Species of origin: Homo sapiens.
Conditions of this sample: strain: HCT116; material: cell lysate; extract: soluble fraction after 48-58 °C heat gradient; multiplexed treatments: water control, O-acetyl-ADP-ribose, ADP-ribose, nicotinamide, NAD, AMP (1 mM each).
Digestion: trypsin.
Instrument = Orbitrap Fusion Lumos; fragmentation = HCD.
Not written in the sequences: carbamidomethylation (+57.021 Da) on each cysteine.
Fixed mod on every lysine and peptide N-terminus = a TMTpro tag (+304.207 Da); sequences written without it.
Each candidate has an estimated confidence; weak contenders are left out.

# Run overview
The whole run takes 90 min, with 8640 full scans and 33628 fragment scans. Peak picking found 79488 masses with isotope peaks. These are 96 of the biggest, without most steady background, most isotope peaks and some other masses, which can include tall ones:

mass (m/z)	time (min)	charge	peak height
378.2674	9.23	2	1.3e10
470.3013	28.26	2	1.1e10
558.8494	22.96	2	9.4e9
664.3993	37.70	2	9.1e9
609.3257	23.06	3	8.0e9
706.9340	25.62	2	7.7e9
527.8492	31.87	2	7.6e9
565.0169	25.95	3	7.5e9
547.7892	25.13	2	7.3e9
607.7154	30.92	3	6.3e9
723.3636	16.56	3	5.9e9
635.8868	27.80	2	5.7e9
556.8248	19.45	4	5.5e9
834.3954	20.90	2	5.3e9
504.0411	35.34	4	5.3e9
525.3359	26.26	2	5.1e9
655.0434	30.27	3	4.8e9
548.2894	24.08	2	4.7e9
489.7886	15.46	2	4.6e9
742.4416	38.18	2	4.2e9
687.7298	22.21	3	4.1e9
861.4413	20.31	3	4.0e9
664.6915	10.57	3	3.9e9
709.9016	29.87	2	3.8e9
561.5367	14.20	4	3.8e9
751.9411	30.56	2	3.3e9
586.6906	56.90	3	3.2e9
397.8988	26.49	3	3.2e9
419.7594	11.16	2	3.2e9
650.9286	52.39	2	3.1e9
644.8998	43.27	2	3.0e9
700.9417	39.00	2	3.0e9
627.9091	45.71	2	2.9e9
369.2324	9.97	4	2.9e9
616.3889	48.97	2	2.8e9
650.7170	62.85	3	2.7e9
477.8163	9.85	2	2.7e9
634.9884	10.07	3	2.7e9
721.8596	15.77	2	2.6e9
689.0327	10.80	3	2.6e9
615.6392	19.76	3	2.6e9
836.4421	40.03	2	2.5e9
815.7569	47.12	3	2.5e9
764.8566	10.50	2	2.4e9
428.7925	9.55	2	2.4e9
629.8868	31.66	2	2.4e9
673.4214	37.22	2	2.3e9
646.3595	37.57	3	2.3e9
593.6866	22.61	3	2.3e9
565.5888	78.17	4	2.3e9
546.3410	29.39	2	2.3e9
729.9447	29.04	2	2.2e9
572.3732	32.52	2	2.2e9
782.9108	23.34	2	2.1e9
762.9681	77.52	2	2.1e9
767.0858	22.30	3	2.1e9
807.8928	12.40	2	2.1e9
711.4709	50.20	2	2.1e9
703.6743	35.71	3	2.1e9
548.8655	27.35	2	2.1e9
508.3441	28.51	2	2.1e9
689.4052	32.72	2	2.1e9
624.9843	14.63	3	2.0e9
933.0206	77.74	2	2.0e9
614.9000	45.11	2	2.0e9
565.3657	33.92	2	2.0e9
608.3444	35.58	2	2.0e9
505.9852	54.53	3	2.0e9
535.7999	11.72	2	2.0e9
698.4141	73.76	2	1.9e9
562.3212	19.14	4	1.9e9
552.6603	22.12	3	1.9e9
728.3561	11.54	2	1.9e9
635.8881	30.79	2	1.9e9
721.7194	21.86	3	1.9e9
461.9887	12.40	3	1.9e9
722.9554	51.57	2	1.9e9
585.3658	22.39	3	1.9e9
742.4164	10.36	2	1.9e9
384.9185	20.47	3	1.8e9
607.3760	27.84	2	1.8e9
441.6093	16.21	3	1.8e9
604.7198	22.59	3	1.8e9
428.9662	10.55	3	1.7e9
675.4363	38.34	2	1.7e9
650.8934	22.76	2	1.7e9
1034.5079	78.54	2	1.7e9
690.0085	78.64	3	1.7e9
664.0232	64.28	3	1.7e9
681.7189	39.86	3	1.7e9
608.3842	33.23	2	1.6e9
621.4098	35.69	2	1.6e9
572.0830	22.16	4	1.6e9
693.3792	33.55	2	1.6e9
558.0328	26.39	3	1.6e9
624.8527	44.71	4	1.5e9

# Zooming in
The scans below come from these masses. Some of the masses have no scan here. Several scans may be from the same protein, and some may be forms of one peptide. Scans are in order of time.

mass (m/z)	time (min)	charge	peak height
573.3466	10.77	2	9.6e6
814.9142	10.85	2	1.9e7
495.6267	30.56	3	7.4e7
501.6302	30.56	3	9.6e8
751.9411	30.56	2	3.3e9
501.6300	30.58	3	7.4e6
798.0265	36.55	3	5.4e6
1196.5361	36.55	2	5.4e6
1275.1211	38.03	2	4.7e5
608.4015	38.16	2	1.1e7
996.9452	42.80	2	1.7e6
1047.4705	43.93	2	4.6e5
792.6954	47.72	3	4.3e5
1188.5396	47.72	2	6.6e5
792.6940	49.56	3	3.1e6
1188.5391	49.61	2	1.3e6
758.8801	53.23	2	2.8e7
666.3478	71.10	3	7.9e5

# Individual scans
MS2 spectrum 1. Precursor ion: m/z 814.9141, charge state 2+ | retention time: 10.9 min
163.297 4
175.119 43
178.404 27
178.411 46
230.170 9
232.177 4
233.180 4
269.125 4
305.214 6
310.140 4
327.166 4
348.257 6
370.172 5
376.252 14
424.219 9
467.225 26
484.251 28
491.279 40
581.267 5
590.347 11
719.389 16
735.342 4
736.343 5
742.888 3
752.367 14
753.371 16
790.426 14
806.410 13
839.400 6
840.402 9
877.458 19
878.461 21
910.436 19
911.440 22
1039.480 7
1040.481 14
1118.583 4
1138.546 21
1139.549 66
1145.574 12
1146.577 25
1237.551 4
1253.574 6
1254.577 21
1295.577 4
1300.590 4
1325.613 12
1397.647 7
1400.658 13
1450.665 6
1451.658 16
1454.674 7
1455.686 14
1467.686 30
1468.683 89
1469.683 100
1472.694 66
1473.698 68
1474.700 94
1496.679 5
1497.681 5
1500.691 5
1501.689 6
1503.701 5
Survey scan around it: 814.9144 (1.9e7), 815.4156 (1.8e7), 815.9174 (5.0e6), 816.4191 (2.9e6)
Fragment ions: 175.119 is y1+ +R; 484.251 is y4+ +PPD; 752.367 is y7+ +PGN; 839.400 is y8+ +S; 910.436 is y9+ +A; 1039.480 is y10+ +E; 1138.546 is y11+ +V; 1253.574 is y12+ +D; 376.252 is b1+ +A; 491.279 is b2+ +D; 590.347 is b3+ +V; 719.389 is b4+ +E; 790.426 is b5+ +A; 877.458 is b6+ +S; 1145.574 is b9+ +PGN; 370.172 is y3-NH3+; 467.225 is y4-NH3+; 581.267 is y5-NH3+; 735.342 is y7-NH3+; 348.257 is a1+; 269.125 is internal-PGN; 310.140 is internal-PPD; 305.214 is cleaved tag; 878.461 is b6+ isotope
Leading candidate: ADVEASPGNPPDR
Estimated confidence: 99%
Next best: none close

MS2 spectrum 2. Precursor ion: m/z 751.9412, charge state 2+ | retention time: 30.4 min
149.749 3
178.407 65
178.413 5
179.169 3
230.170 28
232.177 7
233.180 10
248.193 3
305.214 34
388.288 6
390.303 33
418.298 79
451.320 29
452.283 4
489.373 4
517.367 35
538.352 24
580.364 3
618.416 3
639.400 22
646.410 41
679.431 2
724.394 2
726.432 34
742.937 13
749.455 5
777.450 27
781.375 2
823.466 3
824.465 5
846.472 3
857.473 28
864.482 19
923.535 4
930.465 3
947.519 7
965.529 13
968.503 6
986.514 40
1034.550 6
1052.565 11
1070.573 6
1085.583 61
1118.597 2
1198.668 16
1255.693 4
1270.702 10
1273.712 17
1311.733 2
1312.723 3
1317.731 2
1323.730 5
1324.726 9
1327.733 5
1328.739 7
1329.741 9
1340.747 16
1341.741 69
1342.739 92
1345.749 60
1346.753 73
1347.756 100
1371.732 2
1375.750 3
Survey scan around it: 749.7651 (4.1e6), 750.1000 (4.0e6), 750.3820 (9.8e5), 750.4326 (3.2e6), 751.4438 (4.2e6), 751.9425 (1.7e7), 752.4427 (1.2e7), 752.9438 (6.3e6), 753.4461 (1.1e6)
Fragment ions: 451.320 is y1+ +K; 538.352 is y2+ +S; 639.400 is y3+ +T; 726.432 is y4+ +S; 857.473 is y5+ +M; 986.514 is y6+ +E; 1085.583 is y7+ +V; 418.298 is b1+ +I; 517.367 is b2+ +V; 646.410 is b3+ +E; 777.450 is b4+ +M; 864.482 is b5+ +S; 965.529 is b6+ +T; 1052.565 is b7+ +S; 968.503 is y6-H2O+; 846.472 is b5-H2O+; 947.519 is b6-H2O+; 1034.550 is b7-H2O+; 390.303 is a1+; 489.373 is a2+; 618.416 is a3+; 749.455 is a4+; 742.937 is parent-H2O++; 305.214 is cleaved tag
Leading candidate: IVEMSTSK
Estimated confidence: 99%
Next best: none close

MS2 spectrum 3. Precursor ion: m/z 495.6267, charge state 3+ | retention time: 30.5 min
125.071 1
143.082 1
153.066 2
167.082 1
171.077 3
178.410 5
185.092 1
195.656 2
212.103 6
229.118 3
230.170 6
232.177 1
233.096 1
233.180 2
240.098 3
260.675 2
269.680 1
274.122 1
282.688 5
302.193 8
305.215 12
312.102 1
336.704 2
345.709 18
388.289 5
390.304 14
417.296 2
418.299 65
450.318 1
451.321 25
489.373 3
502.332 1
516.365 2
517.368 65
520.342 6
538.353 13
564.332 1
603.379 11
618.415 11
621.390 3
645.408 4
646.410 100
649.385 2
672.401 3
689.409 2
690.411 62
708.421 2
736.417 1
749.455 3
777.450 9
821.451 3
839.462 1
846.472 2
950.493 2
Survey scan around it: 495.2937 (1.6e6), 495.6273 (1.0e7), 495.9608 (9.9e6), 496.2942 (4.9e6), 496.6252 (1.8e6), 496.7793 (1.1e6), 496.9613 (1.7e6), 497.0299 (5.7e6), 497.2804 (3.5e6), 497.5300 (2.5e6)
Relative to scan 2, the neutral mass is about 18.01 Da lighter. Shared peaks include scan 2's b1+, b2+, b3+, b4+, y1+ and y2+. Moved by the same mass: that scan's y3+ to 621.390, y4+ to 708.421, y5+ to 839.462.
Fragment ions: 451.321 is y1+ +K; 538.353 is y2+ +S; 269.680 is y2++; 621.390 is y3+ +T[Dehydrated]; 708.421 is y4+ +S; 839.462 is y5+ +M; 418.299 is b1+ +I; 517.368 is b2+ +V; 646.410 is b3+ +E; 777.450 is b4+ +M; 520.342 is y2-H2O+; 260.675 is y2-H2O++; 603.379 is y3-H2O+; 302.193 is y3-H2O++; 690.411 is y4-H2O+; 345.709 is y4-H2O++; 821.451 is y5-H2O+; 950.493 is y6-H2O+; 846.472 is b5-H2O+; 390.304 is a1+; 489.373 is a2+; 618.415 is a3+; 749.455 is a4+; 143.082 is internal-ST[Dehydrated]-CO; 153.066 is internal-ST[Dehydrated]-H2O; 171.077 is internal-ST[Dehydrated]; 229.118 is internal-VE; 305.215 is cleaved tag
Leading candidate: IVEMST[Dehydrated]SK
Estimated confidence: 70%
Next best: IVEMSTS[Dehydrated]K, 15%; something else, 15%
Same sequence; the site is what is uncertain.

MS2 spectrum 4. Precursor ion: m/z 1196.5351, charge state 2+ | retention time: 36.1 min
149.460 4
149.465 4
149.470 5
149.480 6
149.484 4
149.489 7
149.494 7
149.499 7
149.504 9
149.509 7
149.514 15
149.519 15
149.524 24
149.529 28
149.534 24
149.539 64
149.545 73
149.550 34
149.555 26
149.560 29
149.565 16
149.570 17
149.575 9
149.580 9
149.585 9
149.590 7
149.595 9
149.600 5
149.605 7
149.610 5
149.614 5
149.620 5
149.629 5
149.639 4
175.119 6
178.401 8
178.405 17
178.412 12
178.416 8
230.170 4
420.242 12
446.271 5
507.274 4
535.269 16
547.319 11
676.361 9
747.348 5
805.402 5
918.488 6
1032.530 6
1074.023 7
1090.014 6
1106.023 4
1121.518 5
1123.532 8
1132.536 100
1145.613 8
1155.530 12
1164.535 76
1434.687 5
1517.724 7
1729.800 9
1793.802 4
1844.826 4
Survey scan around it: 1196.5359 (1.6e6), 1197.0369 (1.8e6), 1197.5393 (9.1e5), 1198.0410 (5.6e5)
Fragment ions: 175.119 is y1+ +R; 446.271 is y4+ +GLT; 547.319 is y5+ +T; 676.361 is y6+ +E; 805.402 is y7+ +E; 918.488 is y8+ +L; 1032.530 is y9+ +N; 1145.613 is y10+ +L; 1434.687 is y12+ +CE; 420.242 is b1+ +D; 535.269 is b2+ +D; 1517.724 is y13-CH4SO+; 1793.802 is y15-CH4SO+; 747.348 is b4-CH4SO+; 507.274 is a2+; 1164.535 is parent-CH4SO++
Leading candidate: DDM[Oxidation]EM[Oxidation]CELNLEETGLTR
Estimated confidence: 90%
Next best: none close

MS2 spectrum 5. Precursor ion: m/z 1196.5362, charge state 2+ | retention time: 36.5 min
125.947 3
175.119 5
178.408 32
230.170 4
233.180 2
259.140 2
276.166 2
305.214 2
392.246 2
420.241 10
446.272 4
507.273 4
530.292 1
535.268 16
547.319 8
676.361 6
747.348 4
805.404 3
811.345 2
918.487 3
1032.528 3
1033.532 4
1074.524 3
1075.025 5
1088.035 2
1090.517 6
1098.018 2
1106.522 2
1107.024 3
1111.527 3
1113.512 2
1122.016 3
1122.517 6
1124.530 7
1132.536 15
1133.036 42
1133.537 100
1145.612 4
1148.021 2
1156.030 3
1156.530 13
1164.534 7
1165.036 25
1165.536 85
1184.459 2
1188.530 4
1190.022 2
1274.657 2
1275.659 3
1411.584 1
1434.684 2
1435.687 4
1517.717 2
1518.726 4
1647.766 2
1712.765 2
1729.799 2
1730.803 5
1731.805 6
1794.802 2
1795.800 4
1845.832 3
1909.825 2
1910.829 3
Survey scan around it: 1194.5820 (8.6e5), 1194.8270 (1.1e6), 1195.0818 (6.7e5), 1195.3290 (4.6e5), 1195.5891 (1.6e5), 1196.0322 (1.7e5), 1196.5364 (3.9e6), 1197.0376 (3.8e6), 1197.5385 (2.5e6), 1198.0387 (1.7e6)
Same precursor as scan 4 and at about the same time. The peaks in common include that scan's y4+, y5+, y6+, y7+, y8+, y9+, y10+ and y12+.
Fragment ions: 175.119 is y1+ +R; 276.166 is y2+ +T; 446.272 is y4+ +GL; 547.319 is y5+ +T; 676.361 is y6+ +E; 805.404 is y7+ +E; 918.487 is y8+ +L; 1032.528 is y9+ +N; 1145.612 is y10+ +L; 1274.657 is y11+ +E; 1434.684 is y12+ +C; 420.241 is b1+ +D; 535.268 is b2+ +D; 811.345 is b4+ +M[Oxidation]E; 259.140 is y2-NH3+; 530.292 is y5-NH3+; 1517.717 is y13-CH4SO+; 747.348 is b4-CH4SO+; 392.246 is a1+; 507.273 is a2+; 1164.534 is parent-CH4SO++; 305.214 is cleaved tag; 1033.532 is y9+ isotope; 1275.659 is y11+ isotope; 1435.687 is y12+ isotope; 1518.726 is y13-CH4SO+ isotope
Leading candidate: DDM[Oxidation]EM[Oxidation]CELNLEETGLTR
Estimated confidence: 99%
Next best: none close

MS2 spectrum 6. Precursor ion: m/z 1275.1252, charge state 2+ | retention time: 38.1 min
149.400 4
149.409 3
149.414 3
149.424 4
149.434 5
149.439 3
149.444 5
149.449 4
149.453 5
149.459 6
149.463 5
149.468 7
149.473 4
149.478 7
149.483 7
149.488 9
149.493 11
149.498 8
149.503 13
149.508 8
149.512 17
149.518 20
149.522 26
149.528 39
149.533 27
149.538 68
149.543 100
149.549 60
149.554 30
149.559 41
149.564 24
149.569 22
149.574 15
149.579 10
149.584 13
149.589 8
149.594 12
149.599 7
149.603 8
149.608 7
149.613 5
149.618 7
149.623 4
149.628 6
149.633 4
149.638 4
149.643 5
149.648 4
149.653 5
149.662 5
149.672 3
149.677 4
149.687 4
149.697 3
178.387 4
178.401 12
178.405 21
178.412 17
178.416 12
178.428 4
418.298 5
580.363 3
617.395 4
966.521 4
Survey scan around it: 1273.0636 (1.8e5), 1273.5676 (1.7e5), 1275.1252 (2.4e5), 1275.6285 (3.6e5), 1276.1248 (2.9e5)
Fragment ions: no ion series assigned
Leading candidate: no confident match

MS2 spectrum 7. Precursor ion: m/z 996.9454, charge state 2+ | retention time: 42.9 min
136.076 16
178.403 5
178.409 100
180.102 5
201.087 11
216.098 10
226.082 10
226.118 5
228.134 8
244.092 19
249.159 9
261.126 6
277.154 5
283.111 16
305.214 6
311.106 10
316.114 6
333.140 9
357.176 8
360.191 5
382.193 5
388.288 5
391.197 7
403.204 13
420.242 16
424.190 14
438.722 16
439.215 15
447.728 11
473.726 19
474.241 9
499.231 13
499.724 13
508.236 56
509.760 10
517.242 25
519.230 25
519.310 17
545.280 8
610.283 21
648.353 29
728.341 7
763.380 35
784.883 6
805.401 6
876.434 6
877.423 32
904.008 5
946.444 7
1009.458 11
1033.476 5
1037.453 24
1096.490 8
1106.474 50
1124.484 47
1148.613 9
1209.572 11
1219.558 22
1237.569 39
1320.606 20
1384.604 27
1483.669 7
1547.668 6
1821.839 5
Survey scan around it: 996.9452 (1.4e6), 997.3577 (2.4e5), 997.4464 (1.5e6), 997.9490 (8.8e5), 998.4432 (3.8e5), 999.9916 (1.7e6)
Fragment ions: 333.140 is y3+ +NEA; 420.242 is b1+ +D; 519.310 is b2+ +V; 648.353 is b3+ +E; 763.380 is b4+ +D; 877.423 is b5+ +N; 1037.453 is b6+ +C; 1124.484 is b7+ +S; 1237.569 is b8+ +L; 1384.604 is b9+ +M[Oxidation]; 1547.668 is b10+ +Y; 201.087 is y2-H2O+; 316.114 is y3-NH3+; 1106.474 is b7-H2O+; 1219.558 is b8-H2O+; 1320.606 is b9-CH4SO+; 1483.669 is b10-CH4SO+; 1009.458 is a6+; 1096.490 is a7+; 1209.572 is a8+; 357.176 is internal-LNE; 391.197 is internal-YLN; 424.190 is internal-LM[Oxidation]Y; 136.076 is immonium Y; 305.214 is cleaved tag
Leading candidate: DVEDNCSLM[Oxidation]YLNEA
Estimated confidence: 99%
Next best: none close

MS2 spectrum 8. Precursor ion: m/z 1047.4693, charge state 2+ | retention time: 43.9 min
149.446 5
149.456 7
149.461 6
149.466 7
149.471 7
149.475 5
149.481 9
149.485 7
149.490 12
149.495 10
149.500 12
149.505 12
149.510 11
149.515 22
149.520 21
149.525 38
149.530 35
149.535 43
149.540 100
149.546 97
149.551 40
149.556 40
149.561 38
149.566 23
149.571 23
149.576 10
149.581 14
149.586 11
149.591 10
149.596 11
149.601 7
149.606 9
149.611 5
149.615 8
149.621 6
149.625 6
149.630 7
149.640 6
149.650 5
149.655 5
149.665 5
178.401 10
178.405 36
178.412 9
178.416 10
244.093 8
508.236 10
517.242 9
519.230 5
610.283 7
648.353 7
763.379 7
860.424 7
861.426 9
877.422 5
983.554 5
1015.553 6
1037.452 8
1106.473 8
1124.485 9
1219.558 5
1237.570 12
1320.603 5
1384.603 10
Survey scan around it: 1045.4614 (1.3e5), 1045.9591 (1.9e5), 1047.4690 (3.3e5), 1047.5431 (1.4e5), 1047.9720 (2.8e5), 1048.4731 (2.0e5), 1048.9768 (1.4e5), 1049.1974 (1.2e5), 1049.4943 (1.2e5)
Relative to scan 7, this peptide measures about 101.05 Da heavier. The peaks in common include scan 7's b3+, b4+, b5+, b6+, b7+, b8+ and b9+.
Fragment ions: 648.353 is b3+ +DVE; 763.379 is b4+ +D; 877.422 is b5+ +N; 1037.452 is b6+ +C; 1124.485 is b7+ +S; 1237.570 is b8+ +L; 1384.603 is b9+ +M[Oxidation]; 1106.473 is b7-H2O+; 1219.558 is b8-H2O+; 1320.603 is b9-CH4SO+
Leading candidate: DVEDNCSLM[Oxidation]YLNEAT
Estimated confidence: 80%
Next best: something else, 20%

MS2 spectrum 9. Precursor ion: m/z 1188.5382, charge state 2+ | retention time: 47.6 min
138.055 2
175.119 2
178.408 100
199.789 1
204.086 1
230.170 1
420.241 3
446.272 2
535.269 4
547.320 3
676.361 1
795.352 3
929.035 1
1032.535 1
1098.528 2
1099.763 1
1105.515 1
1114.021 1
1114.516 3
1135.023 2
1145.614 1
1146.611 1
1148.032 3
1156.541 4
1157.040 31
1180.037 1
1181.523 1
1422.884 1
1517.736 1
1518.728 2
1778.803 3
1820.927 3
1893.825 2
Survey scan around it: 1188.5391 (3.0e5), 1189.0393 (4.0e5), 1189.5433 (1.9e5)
Compared with scan 4, the neutral mass is about 15.99 Da lighter. Recurring here: that scan's b1+, b2+, y1+, y4+, y5+, y6+, y9+ and y10+.
Fragment ions: 175.119 is y1+ +R; 446.272 is y4+ +GLT; 547.320 is y5+ +T; 676.361 is y6+ +E; 1032.535 is y9+ +NLE; 1145.614 is y10+ +L; 420.241 is b1+ +D; 535.269 is b2+ +D; 795.352 is b4+ +ME; 1156.541 is parent-CH4SO++; 1146.611 is y10+ isotope
Leading candidate: DDMEM[Oxidation]CELNLEETGLTR
Estimated confidence: 85%
Next best: something else, 15%

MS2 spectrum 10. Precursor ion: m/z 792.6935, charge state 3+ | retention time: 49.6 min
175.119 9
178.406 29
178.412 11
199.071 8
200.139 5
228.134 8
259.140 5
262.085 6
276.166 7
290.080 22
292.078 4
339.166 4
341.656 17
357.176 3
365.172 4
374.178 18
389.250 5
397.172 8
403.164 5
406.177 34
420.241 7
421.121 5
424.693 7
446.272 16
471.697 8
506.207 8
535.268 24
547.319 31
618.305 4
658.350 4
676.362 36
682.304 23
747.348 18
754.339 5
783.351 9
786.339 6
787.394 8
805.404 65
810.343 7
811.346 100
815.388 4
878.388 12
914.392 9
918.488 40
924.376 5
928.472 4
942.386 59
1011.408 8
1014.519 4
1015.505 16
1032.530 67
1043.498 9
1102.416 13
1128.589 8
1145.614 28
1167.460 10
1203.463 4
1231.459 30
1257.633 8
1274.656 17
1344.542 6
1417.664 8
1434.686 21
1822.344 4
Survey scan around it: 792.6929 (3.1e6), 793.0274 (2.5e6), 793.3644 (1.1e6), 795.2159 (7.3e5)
The same neutral mass as scan 9, in a different charge state, but 2 min later. A modification may sit on another residue here, which would move the fragments between the two sites. The peaks in common include scan 9's b1+, b2+, y1+, y4+, y5+, y6+, y9+ and y10+.
Fragment ions: 175.119 is y1+ +R; 276.166 is y2+ +T; 389.250 is y3+ +L; 446.272 is y4+ +G; 547.319 is y5+ +T; 676.362 is y6+ +E; 805.404 is y7+ +E; 918.488 is y8+ +L; 1032.530 is y9+ +N; 1145.614 is y10+ +L; 1274.656 is y11+ +E; 1434.686 is y12+ +C; 420.241 is b1+ +D; 535.268 is b2+ +D; 682.304 is b3+ +M[Oxidation]; 811.346 is b4+ +E; 942.386 is b5+ +M; 1102.416 is b6+ +C; 1231.459 is b7+ +E; 1344.542 is b8+ +L; 259.140 is y2-NH3+; 658.350 is y6-H2O+; 787.394 is y7-H2O+; 1014.519 is y9-H2O+; 1015.505 is y9-NH3+; 1128.589 is y10-NH3+; 1257.633 is y11-NH3+; 1417.664 is y12-NH3+; 618.305 is b3-CH4SO+; 747.348 is b4-CH4SO+; 878.388 is b5-CH4SO+; 924.376 is b5-H2O+; 1167.460 is b7-CH4SO+; 783.351 is a4+; 914.392 is a5+; 1203.463 is a7+; 200.139 is internal-LN-CO; 228.134 is internal-LN; 262.085 is internal-CE-CO; 290.080 is internal-CE; 292.078 is internal-MC; 339.166 is internal-ELN-H2O; 357.176 is internal-ELN; 403.164 is internal-CEL; 421.121 is internal-EMC
Leading candidate: DDM[Oxidation]EMCELNLEETGLTR
Estimated confidence: 99%
Next best: none close

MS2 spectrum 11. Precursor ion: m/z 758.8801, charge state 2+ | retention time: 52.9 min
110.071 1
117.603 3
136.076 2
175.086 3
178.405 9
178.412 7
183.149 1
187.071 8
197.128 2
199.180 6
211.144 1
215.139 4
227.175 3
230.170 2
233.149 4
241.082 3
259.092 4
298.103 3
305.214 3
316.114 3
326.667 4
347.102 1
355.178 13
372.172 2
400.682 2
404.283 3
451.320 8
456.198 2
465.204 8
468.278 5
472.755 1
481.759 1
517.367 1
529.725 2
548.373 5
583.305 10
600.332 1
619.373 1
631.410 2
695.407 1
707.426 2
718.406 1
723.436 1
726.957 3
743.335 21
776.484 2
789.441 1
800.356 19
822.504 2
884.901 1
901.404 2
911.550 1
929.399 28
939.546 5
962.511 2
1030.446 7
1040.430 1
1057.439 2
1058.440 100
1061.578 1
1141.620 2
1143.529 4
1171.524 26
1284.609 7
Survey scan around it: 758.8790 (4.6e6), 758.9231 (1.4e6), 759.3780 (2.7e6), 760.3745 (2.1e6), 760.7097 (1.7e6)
Fragment ions: 233.149 is y2+ +IT; 468.278 is b1+ +Y; 583.305 is b2+ +D; 743.335 is b3+ +C; 800.356 is b4+ +G; 929.399 is b5+ +E; 1058.440 is b6+ +E; 1171.524 is b7+ +I; 1284.609 is b8+ +L; 215.139 is y2-H2O+; 1040.430 is b6-H2O+; 901.404 is a5+; 1030.446 is a6+; 1143.529 is a7+; 187.071 is internal-GE; 199.180 is internal-IL-CO; 227.175 is internal-IL; 241.082 is internal-EE-H2O; 259.092 is internal-EE; 298.103 is internal-GEE-H2O; 316.114 is internal-GEE; 347.102 is internal-CGE; 136.076 is immonium Y; 305.214 is cleaved tag
Leading candidate: YDCGEEILIT
Estimated confidence: 99%
Next best: none close

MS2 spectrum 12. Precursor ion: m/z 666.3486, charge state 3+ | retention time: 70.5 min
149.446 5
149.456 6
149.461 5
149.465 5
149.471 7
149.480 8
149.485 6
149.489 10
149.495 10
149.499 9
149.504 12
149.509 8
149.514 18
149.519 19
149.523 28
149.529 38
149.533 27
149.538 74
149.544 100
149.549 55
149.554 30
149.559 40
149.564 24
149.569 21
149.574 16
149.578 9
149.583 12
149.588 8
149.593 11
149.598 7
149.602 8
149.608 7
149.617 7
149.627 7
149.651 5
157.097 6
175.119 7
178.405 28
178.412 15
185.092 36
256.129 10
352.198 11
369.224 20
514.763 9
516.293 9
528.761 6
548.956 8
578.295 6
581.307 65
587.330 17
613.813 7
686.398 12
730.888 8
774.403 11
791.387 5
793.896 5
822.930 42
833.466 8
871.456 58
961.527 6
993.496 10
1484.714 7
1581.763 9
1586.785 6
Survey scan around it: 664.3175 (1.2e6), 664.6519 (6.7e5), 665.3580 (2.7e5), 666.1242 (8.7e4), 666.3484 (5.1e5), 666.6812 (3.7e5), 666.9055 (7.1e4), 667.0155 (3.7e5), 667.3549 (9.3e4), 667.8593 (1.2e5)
Fragment ions: no ion series assigned
Leading candidate: unidentified

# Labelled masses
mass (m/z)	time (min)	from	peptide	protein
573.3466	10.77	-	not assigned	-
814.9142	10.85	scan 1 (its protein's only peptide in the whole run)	ADVEASPGNPPDR	TMEM51 (rests on one peptide)
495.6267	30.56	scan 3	IVEMST[Dehydrated]SK (site uncertain)	EIF5A (or a close relative)
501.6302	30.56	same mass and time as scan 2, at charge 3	IVEMSTSK	EIF5A (or a close relative)
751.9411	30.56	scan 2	IVEMSTSK	EIF5A (or a close relative)
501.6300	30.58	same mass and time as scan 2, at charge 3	IVEMSTSK	EIF5A (or a close relative)
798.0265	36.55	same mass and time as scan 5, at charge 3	DDM[Oxidation]EM[Oxidation]CELNLEETGLTR	MYO6
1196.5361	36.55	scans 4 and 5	DDM[Oxidation]EM[Oxidation]CELNLEETGLTR	MYO6
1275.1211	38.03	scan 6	not assigned	-
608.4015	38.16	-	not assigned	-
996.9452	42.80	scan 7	DVEDNCSLM[Oxidation]YLNEA	MYO6
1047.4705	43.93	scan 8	DVEDNCSLM[Oxidation]YLNEAT (uncertain)	MYO6, if the peptide is right
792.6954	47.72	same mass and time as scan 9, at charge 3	DDMEM[Oxidation]CELNLEETGLTR	MYO6
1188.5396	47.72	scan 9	DDMEM[Oxidation]CELNLEETGLTR	MYO6
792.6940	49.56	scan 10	DDM[Oxidation]EMCELNLEETGLTR	MYO6
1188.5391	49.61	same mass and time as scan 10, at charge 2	DDM[Oxidation]EMCELNLEETGLTR	MYO6
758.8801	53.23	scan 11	YDCGEEILIT	EIF5A (or a close relative)
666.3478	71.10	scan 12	not assigned	-

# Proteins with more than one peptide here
- Scans 2, 3 and 11: 2 peptides of Eukaryotic translation initiation factor 5A-1 (EIF5A, P63241). These scans cover residues 40-47 and 127-136 of its 154 residues. Each could also come from a close relative.
- Scans 4, 5, 7, 9 and 10: 2 peptides of Unconventional myosin-VI (MYO6, Q9UM54). These scans cover residues 58-71 and 1231-1247 of its 1294 residues. Scan 8 may belong here too.